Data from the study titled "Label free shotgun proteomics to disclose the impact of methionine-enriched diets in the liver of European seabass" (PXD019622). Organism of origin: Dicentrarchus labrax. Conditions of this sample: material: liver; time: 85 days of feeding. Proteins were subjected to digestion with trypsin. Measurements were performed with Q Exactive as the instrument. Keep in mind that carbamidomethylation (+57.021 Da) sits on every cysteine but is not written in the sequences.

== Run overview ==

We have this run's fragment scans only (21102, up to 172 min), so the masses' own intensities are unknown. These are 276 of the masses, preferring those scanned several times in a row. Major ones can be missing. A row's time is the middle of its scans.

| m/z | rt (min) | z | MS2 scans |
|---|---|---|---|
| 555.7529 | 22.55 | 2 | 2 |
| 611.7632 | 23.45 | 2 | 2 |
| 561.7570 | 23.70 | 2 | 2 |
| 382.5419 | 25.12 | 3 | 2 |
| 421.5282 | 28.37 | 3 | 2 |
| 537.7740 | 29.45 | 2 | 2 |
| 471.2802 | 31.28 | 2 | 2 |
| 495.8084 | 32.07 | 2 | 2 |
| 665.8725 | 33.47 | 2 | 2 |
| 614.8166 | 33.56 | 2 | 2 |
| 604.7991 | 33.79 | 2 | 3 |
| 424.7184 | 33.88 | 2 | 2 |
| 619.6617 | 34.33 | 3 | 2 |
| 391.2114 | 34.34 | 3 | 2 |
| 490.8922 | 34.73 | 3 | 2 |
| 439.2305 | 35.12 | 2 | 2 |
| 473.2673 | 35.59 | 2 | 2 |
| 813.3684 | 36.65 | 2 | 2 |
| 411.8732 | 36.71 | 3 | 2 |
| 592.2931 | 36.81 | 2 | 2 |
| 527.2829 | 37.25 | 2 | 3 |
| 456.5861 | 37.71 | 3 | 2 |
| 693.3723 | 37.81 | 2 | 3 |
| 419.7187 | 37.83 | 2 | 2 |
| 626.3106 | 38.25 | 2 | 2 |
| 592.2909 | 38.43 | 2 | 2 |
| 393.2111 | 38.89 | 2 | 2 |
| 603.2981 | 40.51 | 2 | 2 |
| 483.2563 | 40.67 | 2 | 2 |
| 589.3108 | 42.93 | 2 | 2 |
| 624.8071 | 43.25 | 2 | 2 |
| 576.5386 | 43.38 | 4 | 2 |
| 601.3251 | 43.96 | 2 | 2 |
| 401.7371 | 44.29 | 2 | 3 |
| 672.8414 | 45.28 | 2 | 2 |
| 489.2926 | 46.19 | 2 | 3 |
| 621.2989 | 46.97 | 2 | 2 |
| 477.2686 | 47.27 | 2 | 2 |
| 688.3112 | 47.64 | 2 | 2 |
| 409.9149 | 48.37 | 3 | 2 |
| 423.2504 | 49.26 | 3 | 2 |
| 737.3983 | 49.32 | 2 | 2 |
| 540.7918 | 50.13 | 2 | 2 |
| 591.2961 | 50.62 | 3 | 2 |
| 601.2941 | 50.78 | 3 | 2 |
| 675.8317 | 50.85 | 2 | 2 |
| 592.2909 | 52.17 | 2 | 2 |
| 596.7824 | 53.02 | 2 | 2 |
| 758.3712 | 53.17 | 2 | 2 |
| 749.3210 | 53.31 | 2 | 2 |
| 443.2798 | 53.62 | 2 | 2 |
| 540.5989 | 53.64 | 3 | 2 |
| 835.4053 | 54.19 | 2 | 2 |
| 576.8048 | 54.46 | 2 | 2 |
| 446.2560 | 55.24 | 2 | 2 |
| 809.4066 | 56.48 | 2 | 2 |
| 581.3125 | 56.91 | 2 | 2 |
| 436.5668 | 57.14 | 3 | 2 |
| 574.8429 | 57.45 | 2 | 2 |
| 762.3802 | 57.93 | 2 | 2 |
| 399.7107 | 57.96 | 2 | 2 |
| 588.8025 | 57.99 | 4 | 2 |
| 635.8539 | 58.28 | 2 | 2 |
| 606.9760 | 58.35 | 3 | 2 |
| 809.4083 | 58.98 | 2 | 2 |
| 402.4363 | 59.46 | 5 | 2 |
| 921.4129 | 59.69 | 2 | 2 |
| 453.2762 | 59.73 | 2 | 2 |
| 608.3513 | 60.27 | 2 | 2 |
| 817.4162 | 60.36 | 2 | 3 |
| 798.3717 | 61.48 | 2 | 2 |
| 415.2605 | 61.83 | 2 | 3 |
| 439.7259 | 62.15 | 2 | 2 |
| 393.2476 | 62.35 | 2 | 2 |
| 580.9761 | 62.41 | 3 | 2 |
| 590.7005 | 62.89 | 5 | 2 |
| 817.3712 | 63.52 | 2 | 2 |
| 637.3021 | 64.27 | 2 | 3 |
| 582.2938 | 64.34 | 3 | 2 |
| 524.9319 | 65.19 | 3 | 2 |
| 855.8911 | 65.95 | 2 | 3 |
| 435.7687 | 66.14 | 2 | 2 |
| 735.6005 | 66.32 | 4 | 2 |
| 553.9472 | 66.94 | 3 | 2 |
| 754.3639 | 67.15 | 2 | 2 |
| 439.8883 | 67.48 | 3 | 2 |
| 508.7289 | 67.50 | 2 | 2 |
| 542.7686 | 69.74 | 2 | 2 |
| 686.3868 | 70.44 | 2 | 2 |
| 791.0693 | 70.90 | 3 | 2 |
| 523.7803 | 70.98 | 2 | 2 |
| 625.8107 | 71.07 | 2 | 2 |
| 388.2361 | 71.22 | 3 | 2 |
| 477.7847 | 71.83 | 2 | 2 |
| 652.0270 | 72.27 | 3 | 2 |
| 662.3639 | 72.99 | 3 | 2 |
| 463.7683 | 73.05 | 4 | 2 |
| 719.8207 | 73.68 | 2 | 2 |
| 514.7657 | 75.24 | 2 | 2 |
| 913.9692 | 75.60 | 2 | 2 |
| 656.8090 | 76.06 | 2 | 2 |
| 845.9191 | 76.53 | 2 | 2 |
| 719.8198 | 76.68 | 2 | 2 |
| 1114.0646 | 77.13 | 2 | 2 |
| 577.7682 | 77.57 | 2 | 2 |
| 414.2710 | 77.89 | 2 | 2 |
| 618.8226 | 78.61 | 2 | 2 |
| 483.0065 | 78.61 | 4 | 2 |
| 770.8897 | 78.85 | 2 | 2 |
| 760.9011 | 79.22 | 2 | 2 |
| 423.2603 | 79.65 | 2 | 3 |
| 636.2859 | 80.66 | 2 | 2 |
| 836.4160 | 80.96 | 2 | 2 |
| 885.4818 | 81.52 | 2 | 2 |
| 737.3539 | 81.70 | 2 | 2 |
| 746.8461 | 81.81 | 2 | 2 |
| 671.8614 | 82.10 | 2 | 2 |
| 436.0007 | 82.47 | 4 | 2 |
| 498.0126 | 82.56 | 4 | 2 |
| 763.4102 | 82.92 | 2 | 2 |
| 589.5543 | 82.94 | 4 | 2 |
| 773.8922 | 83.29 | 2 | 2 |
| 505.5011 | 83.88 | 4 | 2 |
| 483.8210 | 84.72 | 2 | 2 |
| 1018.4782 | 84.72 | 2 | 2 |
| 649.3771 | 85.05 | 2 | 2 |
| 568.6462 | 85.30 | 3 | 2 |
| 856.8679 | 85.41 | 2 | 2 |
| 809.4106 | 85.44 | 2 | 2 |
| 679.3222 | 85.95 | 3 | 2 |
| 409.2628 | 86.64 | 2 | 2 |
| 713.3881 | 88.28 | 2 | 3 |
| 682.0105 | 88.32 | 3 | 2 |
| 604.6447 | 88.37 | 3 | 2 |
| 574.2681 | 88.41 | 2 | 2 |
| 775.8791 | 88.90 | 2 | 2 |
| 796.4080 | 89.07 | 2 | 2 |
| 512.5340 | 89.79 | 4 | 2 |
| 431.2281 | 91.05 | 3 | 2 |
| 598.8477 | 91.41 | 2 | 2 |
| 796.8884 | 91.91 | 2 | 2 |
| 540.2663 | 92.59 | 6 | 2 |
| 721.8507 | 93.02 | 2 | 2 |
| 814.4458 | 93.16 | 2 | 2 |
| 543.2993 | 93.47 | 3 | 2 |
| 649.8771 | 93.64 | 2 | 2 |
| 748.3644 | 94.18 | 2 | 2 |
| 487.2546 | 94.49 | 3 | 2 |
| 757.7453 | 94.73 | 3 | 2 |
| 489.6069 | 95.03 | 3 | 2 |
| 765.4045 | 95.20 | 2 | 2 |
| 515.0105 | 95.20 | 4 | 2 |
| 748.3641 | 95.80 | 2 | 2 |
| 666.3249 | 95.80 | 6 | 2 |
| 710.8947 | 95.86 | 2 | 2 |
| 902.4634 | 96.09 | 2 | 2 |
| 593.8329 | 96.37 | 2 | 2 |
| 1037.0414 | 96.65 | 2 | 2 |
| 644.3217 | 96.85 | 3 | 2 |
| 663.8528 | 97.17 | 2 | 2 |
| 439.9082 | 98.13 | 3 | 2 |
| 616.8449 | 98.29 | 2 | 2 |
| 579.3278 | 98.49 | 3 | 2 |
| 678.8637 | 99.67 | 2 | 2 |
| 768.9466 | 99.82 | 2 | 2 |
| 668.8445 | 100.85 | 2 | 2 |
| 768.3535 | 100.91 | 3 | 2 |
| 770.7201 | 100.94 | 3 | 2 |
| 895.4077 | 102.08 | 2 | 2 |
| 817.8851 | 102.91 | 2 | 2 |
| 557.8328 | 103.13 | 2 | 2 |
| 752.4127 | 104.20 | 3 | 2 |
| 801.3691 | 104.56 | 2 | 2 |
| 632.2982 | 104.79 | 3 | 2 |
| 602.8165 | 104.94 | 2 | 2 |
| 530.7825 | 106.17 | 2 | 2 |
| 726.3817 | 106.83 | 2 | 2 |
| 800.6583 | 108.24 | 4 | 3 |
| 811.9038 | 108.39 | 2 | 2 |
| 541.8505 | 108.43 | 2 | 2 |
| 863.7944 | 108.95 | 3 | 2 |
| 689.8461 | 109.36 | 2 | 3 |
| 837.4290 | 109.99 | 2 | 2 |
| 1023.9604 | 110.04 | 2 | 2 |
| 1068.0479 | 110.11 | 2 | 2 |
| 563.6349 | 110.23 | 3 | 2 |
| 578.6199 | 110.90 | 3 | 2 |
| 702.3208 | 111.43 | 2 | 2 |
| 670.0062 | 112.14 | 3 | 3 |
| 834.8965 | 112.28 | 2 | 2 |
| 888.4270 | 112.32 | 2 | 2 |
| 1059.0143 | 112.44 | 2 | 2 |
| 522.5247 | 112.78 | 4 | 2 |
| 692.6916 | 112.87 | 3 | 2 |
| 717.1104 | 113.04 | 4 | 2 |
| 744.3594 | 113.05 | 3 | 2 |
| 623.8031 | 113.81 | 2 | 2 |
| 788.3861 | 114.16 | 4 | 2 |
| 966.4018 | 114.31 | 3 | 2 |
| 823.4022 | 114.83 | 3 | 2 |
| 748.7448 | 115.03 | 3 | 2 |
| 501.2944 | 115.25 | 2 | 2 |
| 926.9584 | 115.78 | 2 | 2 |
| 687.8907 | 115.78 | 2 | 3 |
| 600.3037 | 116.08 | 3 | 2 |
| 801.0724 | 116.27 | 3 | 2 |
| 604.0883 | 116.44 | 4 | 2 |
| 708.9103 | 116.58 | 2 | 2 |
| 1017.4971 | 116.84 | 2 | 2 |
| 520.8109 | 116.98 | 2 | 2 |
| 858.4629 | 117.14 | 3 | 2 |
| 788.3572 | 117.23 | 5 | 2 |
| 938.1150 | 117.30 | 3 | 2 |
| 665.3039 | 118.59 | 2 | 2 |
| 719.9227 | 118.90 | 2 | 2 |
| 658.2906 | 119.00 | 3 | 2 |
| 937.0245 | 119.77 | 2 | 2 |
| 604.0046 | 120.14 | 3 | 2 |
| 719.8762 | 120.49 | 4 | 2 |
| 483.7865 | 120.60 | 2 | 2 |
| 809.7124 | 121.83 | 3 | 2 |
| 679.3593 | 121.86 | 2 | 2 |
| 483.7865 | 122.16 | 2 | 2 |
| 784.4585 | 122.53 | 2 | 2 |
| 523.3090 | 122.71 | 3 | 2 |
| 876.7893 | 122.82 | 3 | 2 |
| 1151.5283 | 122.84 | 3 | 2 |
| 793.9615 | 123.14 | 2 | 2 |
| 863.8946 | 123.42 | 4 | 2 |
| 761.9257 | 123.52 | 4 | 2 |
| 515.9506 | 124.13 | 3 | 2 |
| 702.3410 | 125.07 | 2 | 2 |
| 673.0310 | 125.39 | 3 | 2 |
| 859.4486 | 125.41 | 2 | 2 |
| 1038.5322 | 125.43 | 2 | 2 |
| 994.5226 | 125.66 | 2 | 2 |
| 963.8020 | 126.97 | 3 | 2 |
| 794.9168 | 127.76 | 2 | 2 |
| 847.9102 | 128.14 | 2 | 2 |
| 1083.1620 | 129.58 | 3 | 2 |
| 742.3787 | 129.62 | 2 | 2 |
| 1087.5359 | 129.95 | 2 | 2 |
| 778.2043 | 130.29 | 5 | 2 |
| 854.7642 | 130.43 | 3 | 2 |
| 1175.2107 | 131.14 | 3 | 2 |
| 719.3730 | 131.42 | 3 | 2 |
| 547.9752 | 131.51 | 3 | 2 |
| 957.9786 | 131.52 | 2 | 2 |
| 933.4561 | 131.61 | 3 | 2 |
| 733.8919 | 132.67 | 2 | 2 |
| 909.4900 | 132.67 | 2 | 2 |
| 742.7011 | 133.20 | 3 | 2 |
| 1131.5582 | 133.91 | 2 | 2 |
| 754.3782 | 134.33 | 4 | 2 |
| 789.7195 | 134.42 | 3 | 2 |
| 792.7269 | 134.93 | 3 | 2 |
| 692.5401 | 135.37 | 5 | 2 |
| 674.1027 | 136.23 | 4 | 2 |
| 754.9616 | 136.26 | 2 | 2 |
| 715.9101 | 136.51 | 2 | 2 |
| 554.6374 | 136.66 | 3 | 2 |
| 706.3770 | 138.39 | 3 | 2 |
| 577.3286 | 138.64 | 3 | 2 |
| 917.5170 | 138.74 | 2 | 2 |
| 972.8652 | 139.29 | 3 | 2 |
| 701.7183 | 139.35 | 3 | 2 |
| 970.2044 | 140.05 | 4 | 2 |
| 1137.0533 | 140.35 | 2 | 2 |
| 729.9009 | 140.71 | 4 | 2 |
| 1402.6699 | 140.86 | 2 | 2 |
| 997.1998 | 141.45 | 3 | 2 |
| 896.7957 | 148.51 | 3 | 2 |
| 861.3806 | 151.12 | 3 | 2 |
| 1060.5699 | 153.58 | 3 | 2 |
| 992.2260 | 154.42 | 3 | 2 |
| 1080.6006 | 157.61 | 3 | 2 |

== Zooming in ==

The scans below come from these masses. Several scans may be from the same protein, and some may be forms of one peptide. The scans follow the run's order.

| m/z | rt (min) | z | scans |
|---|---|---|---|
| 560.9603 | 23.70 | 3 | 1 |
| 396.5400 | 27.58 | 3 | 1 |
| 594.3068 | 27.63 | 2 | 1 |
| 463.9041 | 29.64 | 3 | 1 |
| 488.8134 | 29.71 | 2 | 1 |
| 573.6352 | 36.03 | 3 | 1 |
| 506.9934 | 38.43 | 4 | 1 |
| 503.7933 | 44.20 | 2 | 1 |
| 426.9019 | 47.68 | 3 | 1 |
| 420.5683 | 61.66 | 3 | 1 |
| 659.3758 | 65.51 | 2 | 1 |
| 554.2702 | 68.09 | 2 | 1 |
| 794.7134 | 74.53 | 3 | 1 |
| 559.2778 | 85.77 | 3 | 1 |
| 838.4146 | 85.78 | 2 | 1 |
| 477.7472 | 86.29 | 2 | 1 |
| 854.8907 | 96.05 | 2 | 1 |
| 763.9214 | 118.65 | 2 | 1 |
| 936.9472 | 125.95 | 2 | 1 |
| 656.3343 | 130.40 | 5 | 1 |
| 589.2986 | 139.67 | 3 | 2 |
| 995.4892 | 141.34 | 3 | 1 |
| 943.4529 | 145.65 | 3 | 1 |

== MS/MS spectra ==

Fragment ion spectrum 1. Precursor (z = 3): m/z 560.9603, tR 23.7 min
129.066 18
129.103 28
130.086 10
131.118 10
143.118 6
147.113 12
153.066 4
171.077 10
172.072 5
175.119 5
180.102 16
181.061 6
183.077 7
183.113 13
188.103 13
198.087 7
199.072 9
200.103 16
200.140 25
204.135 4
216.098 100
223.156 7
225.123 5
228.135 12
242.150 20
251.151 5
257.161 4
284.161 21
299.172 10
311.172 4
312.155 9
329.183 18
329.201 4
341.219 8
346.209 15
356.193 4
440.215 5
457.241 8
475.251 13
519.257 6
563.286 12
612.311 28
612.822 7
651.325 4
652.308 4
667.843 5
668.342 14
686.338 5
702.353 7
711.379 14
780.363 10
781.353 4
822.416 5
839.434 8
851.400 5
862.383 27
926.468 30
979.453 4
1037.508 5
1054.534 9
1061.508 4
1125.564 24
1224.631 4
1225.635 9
Assignments: 147.113: y1, 346.209: y3, 475.251: y4, 612.311: y5, 711.379: y6, 356.193: y6²⁺, 839.434: y7, 926.468: y8, 1054.534: y9, 1125.564: y10, 563.286: y10²⁺, 1224.631: y11, 612.822: y11²⁺, 216.098: b2, 329.183: b3, 457.241: b4, 668.342: b12²⁺, 129.103: y1-H2O, 130.086: y1-NH3, 257.161: y2-H2O, 822.416: y7-NH3, 1037.508: y9-NH3, 519.257: y9-NH3²⁺, 667.843: y12-H2O²⁺, 198.087: b2-H2O, 199.072: b2-NH3, 311.172: b3-H2O, 312.155: b3-NH3, 440.215: b4-NH3, 188.103: a2, 200.103: int AQ, 200.140: int NI-CO, 228.135: int NI, 242.150: int IQ, 299.172: int QVA, 341.219: int IQV
Proposed peptide: TNIQVAQSQVHEAQK (confident, 99%)

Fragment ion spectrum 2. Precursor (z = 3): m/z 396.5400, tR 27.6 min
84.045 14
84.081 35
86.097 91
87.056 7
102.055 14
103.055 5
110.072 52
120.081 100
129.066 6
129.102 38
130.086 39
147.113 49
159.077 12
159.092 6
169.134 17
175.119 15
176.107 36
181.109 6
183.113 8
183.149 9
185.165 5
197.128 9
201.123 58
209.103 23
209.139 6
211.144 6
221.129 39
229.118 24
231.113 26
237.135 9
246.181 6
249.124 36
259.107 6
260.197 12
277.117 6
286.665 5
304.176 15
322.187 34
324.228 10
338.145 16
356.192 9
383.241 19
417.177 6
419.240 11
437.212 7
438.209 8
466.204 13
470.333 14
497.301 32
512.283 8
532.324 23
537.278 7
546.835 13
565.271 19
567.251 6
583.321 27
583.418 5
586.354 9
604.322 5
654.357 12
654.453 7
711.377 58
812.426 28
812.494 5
Assignments: 147.113: y1, 246.181: y2, 383.241: y3, 512.283: y4, 583.321: y5, 654.357: y6, 711.377: y7, 356.192: y7²⁺, 812.426: y8, 229.118: b2, 129.102: y1-H2O, 130.086: y1-NH3, 201.123: a2, 338.145: int AEH, 437.212: int AEHV, 84.045: imm E-H2O, 84.081: imm K-NH3, 102.055: imm E, 110.072: imm H, 120.081: imm F
Proposed peptide: VEFTGAAEHVK (confident, 99%)

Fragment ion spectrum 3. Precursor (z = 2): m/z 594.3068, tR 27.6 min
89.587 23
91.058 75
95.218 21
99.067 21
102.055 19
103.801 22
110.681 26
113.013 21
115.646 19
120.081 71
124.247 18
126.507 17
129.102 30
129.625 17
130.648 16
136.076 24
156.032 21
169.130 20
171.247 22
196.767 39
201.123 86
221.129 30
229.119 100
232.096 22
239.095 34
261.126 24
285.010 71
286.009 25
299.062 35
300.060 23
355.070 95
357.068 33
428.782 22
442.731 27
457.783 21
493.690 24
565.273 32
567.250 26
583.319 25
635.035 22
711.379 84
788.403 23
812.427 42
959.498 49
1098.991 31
Same neutral mass as scan 2, in a different charge state and at about the same time. Shared peaks include that scan's b2, y5, y7 and y8.
Assignments: 583.319: y5, 711.379: y7, 812.427: y8, 959.498: y9, 229.119: b2, 129.102: y1-H2O, 201.123: a2, 102.055: imm E, 120.081: imm F
Proposed peptide: VEFTGAAEHVK (fairly confident, 90%)

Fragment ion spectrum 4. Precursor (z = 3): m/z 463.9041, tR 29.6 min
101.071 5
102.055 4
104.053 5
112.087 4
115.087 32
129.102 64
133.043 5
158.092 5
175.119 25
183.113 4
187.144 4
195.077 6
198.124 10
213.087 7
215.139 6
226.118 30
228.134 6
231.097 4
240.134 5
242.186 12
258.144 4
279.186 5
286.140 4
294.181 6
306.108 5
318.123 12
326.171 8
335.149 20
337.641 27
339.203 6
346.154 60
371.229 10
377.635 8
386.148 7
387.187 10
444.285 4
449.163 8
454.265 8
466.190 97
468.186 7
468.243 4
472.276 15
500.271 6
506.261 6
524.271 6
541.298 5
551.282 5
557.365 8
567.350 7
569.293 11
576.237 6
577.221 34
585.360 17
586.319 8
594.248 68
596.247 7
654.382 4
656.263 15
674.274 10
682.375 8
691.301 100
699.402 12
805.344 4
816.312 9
Assignments: 175.119: y1, 335.149: y2, 466.190: y3, 594.248: y4, 691.301: y5, 346.154: y5²⁺, 805.344: y6, 242.186: b2, 371.229: b3, 472.276: b4, 585.360: b5, 699.402: b6, 158.092: y1-NH3, 318.123: y2-NH3, 449.163: y3-NH3, 576.237: y4-H2O, 577.221: y4-NH3, 674.274: y5-NH3, 337.641: y5-NH3²⁺, 454.265: b4-H2O, 567.350: b5-H2O, 682.375: b6-NH3, 444.285: a4, 557.365: a5, 187.144: int TL-CO, 198.124: int PQ-CO, 213.087: int ET-H2O, 215.139: int TL, 226.118: int PQ, 228.134: int LN, 231.097: int ET, 240.134: int KE-H2O, 258.144: int KE, 101.071: imm Q, 102.055: imm E, 104.053: imm M, 112.087: imm R-NH3, 133.043: imm C(cam)
Proposed peptide: LKETLNPQMCR (fairly confident, 95%)

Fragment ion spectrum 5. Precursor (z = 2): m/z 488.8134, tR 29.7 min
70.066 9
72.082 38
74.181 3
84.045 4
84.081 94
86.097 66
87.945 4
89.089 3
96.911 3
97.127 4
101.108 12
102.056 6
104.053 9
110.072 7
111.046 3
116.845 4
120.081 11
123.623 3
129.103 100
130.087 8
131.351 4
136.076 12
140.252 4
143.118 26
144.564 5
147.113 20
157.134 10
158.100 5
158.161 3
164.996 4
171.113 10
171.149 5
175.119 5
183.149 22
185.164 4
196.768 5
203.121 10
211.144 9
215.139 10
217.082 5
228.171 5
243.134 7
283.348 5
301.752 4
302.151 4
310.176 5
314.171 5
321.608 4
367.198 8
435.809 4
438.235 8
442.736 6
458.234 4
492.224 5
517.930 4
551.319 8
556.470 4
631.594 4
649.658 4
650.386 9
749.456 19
Assignments: 147.113: y1, 310.176: y2, 367.198: y3, 438.235: y4, 551.319: y5, 650.386: y6, 749.456: y7, 228.171: b2, 129.103: y1-H2O, 130.087: y1-NH3, 211.144: b2-NH3, 101.108: a1, 72.082: imm V, 84.081: imm K-NH3, 86.097: imm L/I, 136.076: imm Y
Proposed peptide: KVVVLAGYK (confident, 99%)

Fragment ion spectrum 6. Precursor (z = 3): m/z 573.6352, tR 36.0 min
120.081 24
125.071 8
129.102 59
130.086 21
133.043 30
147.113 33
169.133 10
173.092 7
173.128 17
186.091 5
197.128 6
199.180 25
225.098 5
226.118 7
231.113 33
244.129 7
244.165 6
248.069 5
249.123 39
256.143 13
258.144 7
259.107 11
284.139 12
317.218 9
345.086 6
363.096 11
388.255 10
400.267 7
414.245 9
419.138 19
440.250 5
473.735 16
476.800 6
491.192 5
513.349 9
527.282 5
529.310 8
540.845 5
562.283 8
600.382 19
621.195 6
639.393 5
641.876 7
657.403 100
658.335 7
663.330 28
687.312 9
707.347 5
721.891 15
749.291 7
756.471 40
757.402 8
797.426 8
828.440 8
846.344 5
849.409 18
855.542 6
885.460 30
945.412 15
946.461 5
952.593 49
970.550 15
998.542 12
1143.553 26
Assignments: 147.113: y1, 244.165: y2, 400.267: y3, 513.349: y4, 600.382: y5, 657.403: y6, 756.471: y7, 855.542: y8, 952.593: y9, 476.800: y9²⁺, 540.845: y10²⁺, 641.876: y12²⁺, 721.891: y13²⁺, 129.102: y1-H2O, 130.086: y1-NH3, 639.393: y6-H2O, 259.107: b2-H2O, 419.138: b3-H2O, 621.195: b5-H2O, 749.291: b6-H2O, 846.344: b7-H2O, 945.412: b8-H2O, 249.123: a2, 169.133: int PV-CO, 197.128: int PV, 244.129: int DK, 248.069: int CS, 258.144: int GSL, 345.086: int CSD-H2O, 363.096: int CSD, 414.245: int GSLR, 440.250: int DKPV, 491.192: int CSDK, 120.081: imm F, 133.043: imm C(cam)
Proposed peptide: EFCSDKPVVGSLRPK (confident, 99%)
Likely also present: MREQLVAGLK, charge 2, m/z 572.83; its peaks: 317.218: y3, 388.255: y4, 658.335: b5, 757.402: b6, 828.440: b7, 885.460: b8, 998.542: b9

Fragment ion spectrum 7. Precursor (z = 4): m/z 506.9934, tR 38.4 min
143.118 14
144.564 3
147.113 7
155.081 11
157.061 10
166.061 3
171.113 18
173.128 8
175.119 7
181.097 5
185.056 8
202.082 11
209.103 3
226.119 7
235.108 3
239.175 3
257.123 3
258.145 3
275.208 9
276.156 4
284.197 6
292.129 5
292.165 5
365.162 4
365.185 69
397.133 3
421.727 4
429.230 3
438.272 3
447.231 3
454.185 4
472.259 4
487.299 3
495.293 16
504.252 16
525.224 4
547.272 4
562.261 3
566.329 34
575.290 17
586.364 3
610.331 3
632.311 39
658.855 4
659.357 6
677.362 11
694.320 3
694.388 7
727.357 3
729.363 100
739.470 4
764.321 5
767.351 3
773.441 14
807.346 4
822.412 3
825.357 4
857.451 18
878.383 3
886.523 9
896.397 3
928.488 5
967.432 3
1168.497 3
Assignments: 147.113: y1, 275.208: y2, 438.272: y3, 495.293: y4, 566.329: y5, 694.388: y6, 857.451: y7, 429.230: y7²⁺, 928.488: y8, 202.082: b2, 1168.497: b11, 677.362: y6-NH3, 185.056: b2-NH3, 764.321: b7-NH3, 257.123: int NAA, 292.129: int AGY, 454.185: int HAMN
Proposed peptide: SNEEIHAMNAAYQAGYKK (confident, 99%)

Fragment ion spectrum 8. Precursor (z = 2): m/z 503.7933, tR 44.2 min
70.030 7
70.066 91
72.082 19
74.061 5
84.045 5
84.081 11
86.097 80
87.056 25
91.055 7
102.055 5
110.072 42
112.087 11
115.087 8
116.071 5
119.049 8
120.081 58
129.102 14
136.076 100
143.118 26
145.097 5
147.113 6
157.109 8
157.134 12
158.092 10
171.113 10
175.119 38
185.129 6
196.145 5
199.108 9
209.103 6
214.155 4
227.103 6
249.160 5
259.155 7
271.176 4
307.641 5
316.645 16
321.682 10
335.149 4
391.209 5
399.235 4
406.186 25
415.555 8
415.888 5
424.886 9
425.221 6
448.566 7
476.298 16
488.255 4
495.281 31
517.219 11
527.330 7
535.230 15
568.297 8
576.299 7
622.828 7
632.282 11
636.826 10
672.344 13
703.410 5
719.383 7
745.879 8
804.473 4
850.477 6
Assignments: 175.119: y1, 703.410: y6, 850.477: y7, 391.209: b3, 719.383: b6, 157.109: y1-H2O, 158.092: y1-NH3, 271.176: y2-NH3, 495.281: p-NH3²⁺, 74.061: imm T, 86.097: imm L/I, 87.056: imm N, 112.087: imm R-NH3, 120.081: imm F
Proposed peptide: RFSITNLR (confident, 98%)

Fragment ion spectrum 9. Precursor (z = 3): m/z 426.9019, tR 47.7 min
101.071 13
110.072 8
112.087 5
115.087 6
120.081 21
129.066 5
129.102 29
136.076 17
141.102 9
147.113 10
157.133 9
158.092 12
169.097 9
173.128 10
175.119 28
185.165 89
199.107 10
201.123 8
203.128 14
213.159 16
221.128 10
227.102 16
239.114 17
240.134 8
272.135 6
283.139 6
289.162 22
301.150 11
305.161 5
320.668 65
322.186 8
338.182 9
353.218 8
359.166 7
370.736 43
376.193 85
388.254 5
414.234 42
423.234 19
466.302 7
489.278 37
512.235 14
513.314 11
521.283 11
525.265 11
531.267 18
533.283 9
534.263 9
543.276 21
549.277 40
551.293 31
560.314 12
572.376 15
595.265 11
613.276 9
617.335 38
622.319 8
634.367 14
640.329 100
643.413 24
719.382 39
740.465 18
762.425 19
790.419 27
Assignments: 175.119: y1, 289.162: y3, 376.193: y4, 489.278: y5, 560.314: y6, 617.335: y7, 549.277: b5, 719.382: b7, 790.419: b8, 158.092: y1-NH3, 272.135: y3-NH3, 359.166: y4-NH3, 531.267: b5-H2O, 521.283: a5, 762.425: a8, 112.087: imm R-NH3, 120.081: imm F
Proposed peptide: RFGTSLGALSGGR (confident, 99%)
Likely also present: THVGMSIQTFR, charge 3, m/z 426.22; its peaks: 239.114: b2, 322.186: y2, 338.182: b3, 423.234: y3, 551.293: y4, 613.276: b6

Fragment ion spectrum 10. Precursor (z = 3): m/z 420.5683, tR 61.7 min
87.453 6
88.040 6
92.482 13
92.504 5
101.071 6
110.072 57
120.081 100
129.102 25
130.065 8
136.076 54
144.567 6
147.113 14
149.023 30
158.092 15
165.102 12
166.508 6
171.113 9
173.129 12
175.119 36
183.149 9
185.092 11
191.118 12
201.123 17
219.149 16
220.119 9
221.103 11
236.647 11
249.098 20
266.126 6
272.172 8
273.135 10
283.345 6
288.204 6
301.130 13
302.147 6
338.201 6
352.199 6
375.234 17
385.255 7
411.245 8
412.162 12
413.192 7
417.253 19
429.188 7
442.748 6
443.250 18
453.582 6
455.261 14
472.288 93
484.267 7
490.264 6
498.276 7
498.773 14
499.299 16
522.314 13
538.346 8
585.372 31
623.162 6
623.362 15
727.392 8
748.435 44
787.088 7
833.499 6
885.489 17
Assignments: 175.119: y1, 288.204: y2, 375.234: y3, 472.288: y4, 236.647: y4²⁺, 585.372: y5, 748.435: y6, 885.489: y7, 443.250: y7²⁺, 158.092: y1-NH3, 455.261: y4-NH3, 498.276: y8-H2O²⁺, 219.149: a2, 173.129: int SI-CO, 185.092: int PS, 201.123: int SI, 266.126: int QH, 273.135: int HY-CO, 301.130: int HY, 413.192: int FQH, 429.188: int QHY, 101.071: imm Q, 110.072: imm H, 120.081: imm F, 136.076: imm Y
Proposed peptide: VFQHYLPSIR (confident, 99%)

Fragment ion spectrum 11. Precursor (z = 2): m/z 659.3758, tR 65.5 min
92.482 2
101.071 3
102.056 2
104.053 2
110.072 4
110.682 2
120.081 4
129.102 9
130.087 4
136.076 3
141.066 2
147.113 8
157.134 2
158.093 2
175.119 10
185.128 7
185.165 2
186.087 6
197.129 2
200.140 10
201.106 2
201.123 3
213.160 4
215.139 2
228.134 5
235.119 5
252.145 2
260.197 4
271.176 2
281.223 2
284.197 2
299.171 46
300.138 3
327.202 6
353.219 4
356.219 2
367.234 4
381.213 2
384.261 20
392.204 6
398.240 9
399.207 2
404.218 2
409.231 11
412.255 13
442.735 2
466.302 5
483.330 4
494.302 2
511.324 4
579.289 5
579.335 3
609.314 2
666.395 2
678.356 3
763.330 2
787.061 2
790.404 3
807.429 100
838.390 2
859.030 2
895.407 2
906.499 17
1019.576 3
Assignments: 175.119: y1, 409.231: y3, 579.335: y5, 807.429: y7, 404.218: y7²⁺, 906.499: y8, 1019.576: y9, 185.128: b2, 299.171: b3, 412.255: b4, 511.324: b5, 158.093: y1-NH3, 392.204: y3-NH3, 790.404: y7-NH3, 494.302: b5-NH3, 157.134: a2, 271.176: a3, 384.261: a4, 483.330: a5, 185.165: int IV-CO, 186.087: int AN, 197.129: int VP, 200.140: int NI-CO, 213.160: int IV, 228.134: int NI, 235.119: int PH, 300.138: int PMA, 327.202: int NIV, 398.240: int ANIV, 399.207: int VPMA, 104.053: imm M, 110.072: imm H
Proposed peptide: LANIVPMAVPHR (confident, 99%)

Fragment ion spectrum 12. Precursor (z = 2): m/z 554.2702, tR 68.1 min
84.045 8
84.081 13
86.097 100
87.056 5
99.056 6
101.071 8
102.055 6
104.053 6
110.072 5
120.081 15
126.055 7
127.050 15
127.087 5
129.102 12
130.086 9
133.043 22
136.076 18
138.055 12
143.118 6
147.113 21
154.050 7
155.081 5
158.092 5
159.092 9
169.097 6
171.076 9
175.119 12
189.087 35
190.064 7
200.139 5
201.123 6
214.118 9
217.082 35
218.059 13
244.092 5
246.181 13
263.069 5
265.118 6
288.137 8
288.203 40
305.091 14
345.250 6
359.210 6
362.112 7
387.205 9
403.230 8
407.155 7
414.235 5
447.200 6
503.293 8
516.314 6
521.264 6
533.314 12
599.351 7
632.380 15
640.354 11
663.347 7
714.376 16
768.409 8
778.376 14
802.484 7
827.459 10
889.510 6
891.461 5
Assignments: 175.119: y1, 288.203: y2, 403.230: y3, 516.314: y4, 663.347: y5, 778.376: y6, 891.461: y7, 217.082: b2, 158.092: y1-NH3, 599.351: y5-CH4SO, 714.376: y6-CH4SO, 827.459: y7-CH4SO, 189.087: a2, 84.045: imm E-H2O, 86.097: imm L/I, 102.055: imm E, 104.053: imm M
Proposed peptide: SEIDM[Oxidation]LDIR (confident, 99%)

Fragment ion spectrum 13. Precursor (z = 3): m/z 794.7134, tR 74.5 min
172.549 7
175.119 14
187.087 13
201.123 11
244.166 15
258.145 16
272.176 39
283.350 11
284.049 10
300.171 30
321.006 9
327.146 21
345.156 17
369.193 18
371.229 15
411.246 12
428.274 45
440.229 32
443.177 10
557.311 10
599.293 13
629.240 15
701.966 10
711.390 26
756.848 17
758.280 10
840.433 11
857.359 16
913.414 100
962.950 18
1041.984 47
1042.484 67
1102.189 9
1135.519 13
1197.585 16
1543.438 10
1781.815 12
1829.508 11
Assignments: 175.119: y1, 272.176: y2, 428.274: y3, 711.390: y6, 840.433: y7, 1197.585: y10, 599.293: y10²⁺, 756.848: y13²⁺, 913.414: y16²⁺, 962.950: y17²⁺, 1041.984: y19²⁺, 300.171: b2, 557.311: b5, 411.246: y3-NH3, 369.193: b3-H2O, 440.229: b4-H2O, 258.145: int SAV, 327.146: int WSA-H2O, 345.156: int WSA, 443.177: int PTDE, 629.240: int PTDEAD, 1042.484: y19²⁺ iso1
Proposed peptide: IWSAVPTDEADEVEEPADRPR (confident, 99%)

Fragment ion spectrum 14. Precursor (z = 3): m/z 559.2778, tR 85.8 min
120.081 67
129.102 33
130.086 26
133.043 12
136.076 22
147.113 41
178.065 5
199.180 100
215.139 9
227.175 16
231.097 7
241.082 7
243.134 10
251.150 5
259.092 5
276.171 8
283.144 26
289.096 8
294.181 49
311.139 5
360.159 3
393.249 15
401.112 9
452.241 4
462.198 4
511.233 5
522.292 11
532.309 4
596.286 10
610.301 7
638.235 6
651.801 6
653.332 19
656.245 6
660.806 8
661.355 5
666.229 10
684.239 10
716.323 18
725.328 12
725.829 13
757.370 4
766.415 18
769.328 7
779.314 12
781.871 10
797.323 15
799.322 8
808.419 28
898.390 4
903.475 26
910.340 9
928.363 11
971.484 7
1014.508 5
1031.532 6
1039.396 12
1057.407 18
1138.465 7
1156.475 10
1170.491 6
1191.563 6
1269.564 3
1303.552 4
Assignments: 147.113: y1, 294.181: y2, 393.249: y3, 522.292: y4, 653.332: y5, 766.415: y6, 903.475: y7, 452.241: y7²⁺, 1031.532: y8, 1191.563: y9, 596.286: y9²⁺, 660.806: y10²⁺, 725.328: y11²⁺, 781.871: y12²⁺, 227.175: b2, 129.102: y1-H2O, 130.086: y1-NH3, 276.171: y2-H2O, 1014.508: y8-NH3, 651.801: y10-H2O²⁺, 716.323: y11-H2O²⁺, 199.180: a2, 215.139: int IE-CO, 231.097: int EE-CO, 241.082: int EE-H2O, 243.134: int IE, 251.150: int HL, 259.092: int EE, 289.096: int CQ, 360.159: int MEV, 511.233: int HLME, 120.081: imm F, 133.043: imm C(cam), 725.829: y11²⁺ iso1
Proposed peptide: IIEECQHLMEVFK (confident, 99%)
Likely also present: FYFENALSK, charge 2, m/z 559.78; its peaks: 311.139: b2, 532.309: y5, 661.355: y6, 808.419: y7, 971.484: y8

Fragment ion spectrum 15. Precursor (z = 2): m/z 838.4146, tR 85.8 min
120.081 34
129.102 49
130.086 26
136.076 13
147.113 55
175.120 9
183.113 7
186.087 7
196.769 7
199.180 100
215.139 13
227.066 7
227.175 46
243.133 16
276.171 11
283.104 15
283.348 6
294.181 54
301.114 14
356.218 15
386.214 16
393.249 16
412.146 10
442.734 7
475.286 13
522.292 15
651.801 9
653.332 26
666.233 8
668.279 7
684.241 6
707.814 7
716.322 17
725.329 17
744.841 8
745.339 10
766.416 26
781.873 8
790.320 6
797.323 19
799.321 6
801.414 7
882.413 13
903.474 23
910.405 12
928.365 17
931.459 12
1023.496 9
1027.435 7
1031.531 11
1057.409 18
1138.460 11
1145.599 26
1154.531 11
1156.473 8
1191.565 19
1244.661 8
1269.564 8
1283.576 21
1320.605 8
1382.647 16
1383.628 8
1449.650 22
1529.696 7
The same neutral mass as scan 14, at another charge and at about the same time. The peaks in common include that scan's y4, y5, y6, y7, y8, y9, y11²⁺ and y12²⁺.
Assignments: 147.113: y1, 294.181: y2, 393.249: y3, 522.292: y4, 653.332: y5, 766.416: y6, 903.474: y7, 1031.531: y8, 1191.565: y9, 1320.605: y10, 1449.650: y11, 725.329: y11²⁺, 781.873: y12²⁺, 227.175: b2, 356.218: b3, 910.405: b7, 1023.496: b8, 1154.531: b9, 1283.576: b10, 1382.647: b11, 129.102: y1-H2O, 130.086: y1-NH3, 276.171: y2-H2O, 651.801: y10-H2O²⁺, 716.322: y11-H2O²⁺, 199.180: a2, 882.413: a7, 215.139: int IE-CO, 243.133: int IE, 120.081: imm F
Proposed peptide: IIEECQHLMEVFK (confident, 99%)

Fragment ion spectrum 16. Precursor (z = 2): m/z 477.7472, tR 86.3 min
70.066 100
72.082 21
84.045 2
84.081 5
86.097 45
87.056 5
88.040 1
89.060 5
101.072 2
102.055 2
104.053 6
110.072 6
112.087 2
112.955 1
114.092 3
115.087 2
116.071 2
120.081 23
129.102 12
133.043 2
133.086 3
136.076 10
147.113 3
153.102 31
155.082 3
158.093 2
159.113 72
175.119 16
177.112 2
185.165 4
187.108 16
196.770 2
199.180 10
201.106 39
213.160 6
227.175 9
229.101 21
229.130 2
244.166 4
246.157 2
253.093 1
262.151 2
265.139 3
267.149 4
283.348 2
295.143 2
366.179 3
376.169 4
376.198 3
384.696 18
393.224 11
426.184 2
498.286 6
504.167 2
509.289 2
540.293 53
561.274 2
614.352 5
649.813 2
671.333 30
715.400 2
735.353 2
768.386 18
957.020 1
Assignments: 175.119: y1, 246.157: y2, 393.224: y3, 540.293: y4, 671.333: y5, 768.386: y6, 384.696: y6²⁺, 187.108: b2, 158.093: y1-NH3, 229.130: y2-NH3, 376.198: y3-NH3, 159.113: a2, 201.106: int PM-CO, 229.101: int PM, 267.149: int FF-CO, 295.143: int FF, 366.179: int FFA, 376.169: int PMF, 426.184: int MFF, 70.066: imm P, 72.082: imm V, 104.053: imm M, 112.087: imm R-NH3, 120.081: imm F
Proposed peptide: SVPMFFAR (confident, 99%)

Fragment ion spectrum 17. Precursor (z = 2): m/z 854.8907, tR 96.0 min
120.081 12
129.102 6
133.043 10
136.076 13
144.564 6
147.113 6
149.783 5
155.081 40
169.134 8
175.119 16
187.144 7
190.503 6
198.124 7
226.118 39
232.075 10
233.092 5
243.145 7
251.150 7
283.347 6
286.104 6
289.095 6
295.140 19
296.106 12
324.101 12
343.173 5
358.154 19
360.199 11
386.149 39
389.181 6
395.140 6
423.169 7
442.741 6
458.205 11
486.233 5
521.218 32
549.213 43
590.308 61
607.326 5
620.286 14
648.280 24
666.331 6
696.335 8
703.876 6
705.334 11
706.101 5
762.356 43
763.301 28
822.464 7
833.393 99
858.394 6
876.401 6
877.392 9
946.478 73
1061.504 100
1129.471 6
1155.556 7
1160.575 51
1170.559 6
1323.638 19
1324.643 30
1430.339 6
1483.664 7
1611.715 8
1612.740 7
Assignments: none made
Proposed peptide: unidentified

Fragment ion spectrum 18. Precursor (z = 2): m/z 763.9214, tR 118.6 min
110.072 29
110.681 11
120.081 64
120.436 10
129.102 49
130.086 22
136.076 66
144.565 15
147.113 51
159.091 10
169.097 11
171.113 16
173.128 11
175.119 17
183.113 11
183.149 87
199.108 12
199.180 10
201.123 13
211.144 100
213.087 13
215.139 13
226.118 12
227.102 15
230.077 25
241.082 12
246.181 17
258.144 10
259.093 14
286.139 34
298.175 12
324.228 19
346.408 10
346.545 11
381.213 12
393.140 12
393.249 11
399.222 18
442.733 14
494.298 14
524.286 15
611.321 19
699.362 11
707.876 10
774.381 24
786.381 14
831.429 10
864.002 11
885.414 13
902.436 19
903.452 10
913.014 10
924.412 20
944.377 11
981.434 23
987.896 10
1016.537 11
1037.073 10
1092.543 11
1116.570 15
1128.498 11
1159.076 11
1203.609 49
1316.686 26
Assignments: 147.113: y1, 246.181: y2, 524.286: y4, 611.321: y5, 774.381: y6, 902.436: y7, 1116.570: y9, 1203.609: y10, 1316.686: y11, 211.144: b2, 324.228: b3, 129.102: y1-H2O, 130.086: y1-NH3, 885.414: y7-NH3, 393.249: b4-H2O, 494.298: b5-H2O, 183.149: a2, 173.128: int LS-CO, 183.113: int LS-H2O, 201.123: int LS, 215.139: int TI, 298.175: int PLS, 399.222: int PLST, 120.081: imm F, 136.076: imm Y
Proposed peptide: LPLSTIQYSFMVK (confident, 99%)

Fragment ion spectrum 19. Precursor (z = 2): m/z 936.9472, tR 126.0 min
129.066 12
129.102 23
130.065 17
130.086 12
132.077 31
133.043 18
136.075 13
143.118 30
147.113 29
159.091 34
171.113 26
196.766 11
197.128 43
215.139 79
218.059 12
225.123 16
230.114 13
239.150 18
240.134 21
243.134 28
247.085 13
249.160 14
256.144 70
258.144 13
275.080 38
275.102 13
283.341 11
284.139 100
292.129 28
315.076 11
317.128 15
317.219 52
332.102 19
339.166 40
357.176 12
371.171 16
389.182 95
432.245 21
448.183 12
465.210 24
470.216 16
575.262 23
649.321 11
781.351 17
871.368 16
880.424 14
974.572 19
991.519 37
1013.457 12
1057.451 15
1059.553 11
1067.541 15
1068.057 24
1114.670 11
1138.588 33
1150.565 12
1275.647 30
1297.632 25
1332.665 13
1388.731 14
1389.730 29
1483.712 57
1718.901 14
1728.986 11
Assignments: none made
Proposed peptide: no peptide assigned

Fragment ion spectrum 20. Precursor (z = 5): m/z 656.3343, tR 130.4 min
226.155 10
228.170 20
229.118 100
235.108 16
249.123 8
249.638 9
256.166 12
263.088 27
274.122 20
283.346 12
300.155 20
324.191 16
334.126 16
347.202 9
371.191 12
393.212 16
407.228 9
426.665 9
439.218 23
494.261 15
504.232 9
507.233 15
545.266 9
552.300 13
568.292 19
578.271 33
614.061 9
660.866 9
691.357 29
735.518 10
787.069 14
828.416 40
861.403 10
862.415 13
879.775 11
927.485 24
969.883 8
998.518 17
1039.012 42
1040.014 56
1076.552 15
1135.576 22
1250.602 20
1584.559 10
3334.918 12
Assignments: 347.202: y3, 507.233: y4, 578.271: y5, 691.357: y6, 828.416: y7, 927.485: y8, 998.518: y9, 1135.576: y10, 568.292: y10²⁺, 1250.602: y11, 1039.012: y19²⁺, 879.775: y24³⁺, 229.118: b2, 324.191: b3-H2O, 439.218: b4-H2O, 552.300: b5-H2O, 226.155: int KP, 228.170: int VK, 256.166: int IAA, 263.088: int MM, 274.122: int AAM, 300.155: int DIA, 334.126: int AMM, 371.191: int DIAA
Proposed peptide: EVLDIAAMMVKPGVTTEEIDHAVHLACTAR (fairly confident, 90%)

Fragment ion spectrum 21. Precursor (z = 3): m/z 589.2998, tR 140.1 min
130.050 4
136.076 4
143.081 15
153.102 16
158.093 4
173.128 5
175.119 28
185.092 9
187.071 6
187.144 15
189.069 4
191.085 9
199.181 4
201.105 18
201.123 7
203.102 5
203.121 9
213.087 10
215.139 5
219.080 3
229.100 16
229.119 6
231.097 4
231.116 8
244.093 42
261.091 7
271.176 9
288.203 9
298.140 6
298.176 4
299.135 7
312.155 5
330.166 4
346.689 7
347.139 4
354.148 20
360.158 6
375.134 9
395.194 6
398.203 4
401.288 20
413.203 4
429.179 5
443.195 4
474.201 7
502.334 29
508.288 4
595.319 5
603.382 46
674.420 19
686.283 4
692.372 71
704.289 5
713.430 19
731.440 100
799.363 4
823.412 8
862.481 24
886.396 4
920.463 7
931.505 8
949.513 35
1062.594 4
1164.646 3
Assignments: none made
Proposed peptide: unidentified

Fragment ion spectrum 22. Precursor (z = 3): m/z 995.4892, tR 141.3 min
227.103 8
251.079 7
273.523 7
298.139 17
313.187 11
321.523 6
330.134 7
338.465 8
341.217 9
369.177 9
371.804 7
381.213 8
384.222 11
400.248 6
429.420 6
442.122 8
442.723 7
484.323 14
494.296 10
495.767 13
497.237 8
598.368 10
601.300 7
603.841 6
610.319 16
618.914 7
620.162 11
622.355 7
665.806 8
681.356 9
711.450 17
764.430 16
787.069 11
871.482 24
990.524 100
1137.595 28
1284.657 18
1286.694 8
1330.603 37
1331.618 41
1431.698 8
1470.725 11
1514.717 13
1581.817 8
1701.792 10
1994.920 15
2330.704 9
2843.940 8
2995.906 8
Assignments: 381.213: y3, 494.296: y4, 622.355: y5, 764.430: y7, 990.524: y9, 495.767: y9²⁺, 1137.595: y10, 1284.657: y11, 1470.725: y13, 484.323: b4, 598.368: b5, 711.450: b6, 871.482: b7, 1330.603: b12, 665.806: b12²⁺, 1514.717: b14, 1994.920: b18, 227.103: int PE, 298.139: int PEA, 313.187: int AQI, 341.217: int LLN, 369.177: int PEAA, 384.222: int AAQI, 497.237: int PEAAQ, 610.319: int PEAAQI
Proposed peptide: RTLLNLCGGDDDLAGEFFPEAAQIAYK (confident, 99%)

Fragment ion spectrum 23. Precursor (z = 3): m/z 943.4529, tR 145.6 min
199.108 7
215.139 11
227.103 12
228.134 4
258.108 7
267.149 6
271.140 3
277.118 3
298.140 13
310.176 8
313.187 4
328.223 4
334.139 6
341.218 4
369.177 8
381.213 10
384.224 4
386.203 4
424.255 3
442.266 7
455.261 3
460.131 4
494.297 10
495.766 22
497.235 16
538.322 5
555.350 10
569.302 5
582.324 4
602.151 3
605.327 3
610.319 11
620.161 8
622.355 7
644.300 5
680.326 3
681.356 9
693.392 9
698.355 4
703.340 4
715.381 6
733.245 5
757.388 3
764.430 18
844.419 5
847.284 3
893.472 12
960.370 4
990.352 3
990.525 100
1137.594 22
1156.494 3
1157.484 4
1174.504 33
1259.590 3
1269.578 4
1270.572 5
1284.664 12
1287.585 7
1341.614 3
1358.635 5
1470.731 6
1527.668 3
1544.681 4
Compared with scan 22, this peptide measures about 156.11 Da lighter. Shared peaks include scan 22's y4, y5, y7, y9, y9²⁺, y10, y11 and y13. Shifted by that mass: that scan's b4 to 328.223 (b3 here), b5 to 442.266 (b4 here), b6 to 555.350 (b5 here), b7 to 715.381 (b6 here), b12 to 1174.504 (b11 here).
Assignments: 310.176: y2, 381.213: y3, 494.297: y4, 622.355: y5, 693.392: y6, 764.430: y7, 893.472: y8, 990.525: y9, 495.766: y9²⁺, 1137.594: y10, 569.302: y10²⁺, 1284.664: y11, 1470.731: y13, 215.139: b2, 328.223: b3, 442.266: b4, 555.350: b5, 715.381: b6, 1174.504: b11, 1287.585: b12, 1358.635: b13, 1544.681: b15, 605.327: y5-NH3, 424.255: b4-H2O, 538.322: b5-NH3, 698.355: b6-NH3, 1156.494: b11-H2O, 1157.484: b11-NH3, 1269.578: b12-H2O, 1270.572: b12-NH3, 1527.668: b15-NH3, 1259.590: a12, 199.108: int PE-CO, 227.103: int PE, 228.134: int LN, 258.108: int AGE, 271.140: int AAQ, 277.118: int EF, 298.140: int PEA, 313.187: int AQI, 334.139: int GEF, 341.218: int LLN, 369.177: int PEAA, 384.224: int AAQI, 497.235: int PEAAQ, 610.319: int PEAAQI
Proposed peptide: TLLNLCGGDDDLAGEFFPEAAQIAYK (confident, 99%)

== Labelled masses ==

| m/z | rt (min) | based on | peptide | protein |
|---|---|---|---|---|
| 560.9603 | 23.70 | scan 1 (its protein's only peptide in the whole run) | TNIQVAQSQVHEAQK | Direct IAP-binding protein with low pI (A0A8C4DRK7) (rests on one peptide) |
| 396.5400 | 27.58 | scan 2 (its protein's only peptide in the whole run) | VEFTGAAEHVK | QCR2 (rests on one peptide) |
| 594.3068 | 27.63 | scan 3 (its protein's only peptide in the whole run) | VEFTGAAEHVK | QCR2 (rests on one peptide) |
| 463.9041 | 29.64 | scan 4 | LKETLNPQMCR | Cytochrome P450 2K1 (A0A8C4HX89) |
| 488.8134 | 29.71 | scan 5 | KVVVLAGYK | Cytochrome P450 2K1 (A0A8C4HX89) |
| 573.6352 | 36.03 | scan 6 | EFCSDKPVVGSLRPK | Acyl-coenzyme A oxidase (A0A8C4GXS4) |
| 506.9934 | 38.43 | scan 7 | SNEEIHAMNAAYQAGYKK | anxa6 |
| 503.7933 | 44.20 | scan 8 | RFSITNLR | Cytochrome P450 2K1 (A0A8C4HX89) |
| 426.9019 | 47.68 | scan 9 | RFGTSLGALSGGR | Acyl-coenzyme A oxidase (A0A8C4GXS4) |
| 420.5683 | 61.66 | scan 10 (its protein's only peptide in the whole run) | VFQHYLPSIR | gna13b (rests on one peptide) |
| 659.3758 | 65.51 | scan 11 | LANIVPMAVPHR | Cytochrome P450 2K1 (A0A8C4HX89) |
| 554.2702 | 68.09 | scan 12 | SEIDM[Oxidation]LDIR | anxa6 |
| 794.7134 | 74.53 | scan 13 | IWSAVPTDEADEVEEPADRPR | WDR12 |
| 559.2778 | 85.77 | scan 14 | IIEECQHLMEVFK | Cytochrome P450 2K1 (A0A8C4HX89) |
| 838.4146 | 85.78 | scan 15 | IIEECQHLMEVFK | Cytochrome P450 2K1 (A0A8C4HX89) |
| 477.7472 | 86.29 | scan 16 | SVPMFFAR | anxa6 |
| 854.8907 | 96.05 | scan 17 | not assigned | - |
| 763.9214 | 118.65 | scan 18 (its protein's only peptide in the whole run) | LPLSTIQYSFMVK | c7a (rests on one peptide) |
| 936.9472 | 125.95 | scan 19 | not assigned | - |
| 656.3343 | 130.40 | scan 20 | EVLDIAAMMVKPGVTTEEIDHAVHLACTAR | metap1 |
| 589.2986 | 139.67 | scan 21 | not assigned | - |
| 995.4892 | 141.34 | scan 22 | RTLLNLCGGDDDLAGEFFPEAAQIAYK | anxa6 |
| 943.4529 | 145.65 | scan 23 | TLLNLCGGDDDLAGEFFPEAAQIAYK | anxa6 |

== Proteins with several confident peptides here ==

- Scans 4, 5, 8, 11, 14 and 15: 5 peptides of Cytochrome P450 2K1 (A0A8C4HX89). These scans cover residues 86-94, 138-145, 158-170, 263-273 and 371-382 of its 504 residues.
- Scans 6 and 9: 2 peptides of Acyl-coenzyme A oxidase (A0A8C4GXS4). These scans cover residues 356-368 and 716-730 of its 731 residues.
- Scans 7, 12, 16, 22 and 23: 5 peptides of Annexin (anxa6, A0A8C4HR28). These scans cover residues 251-258, 282-290, 315-341 and 466-483 of its 691 residues.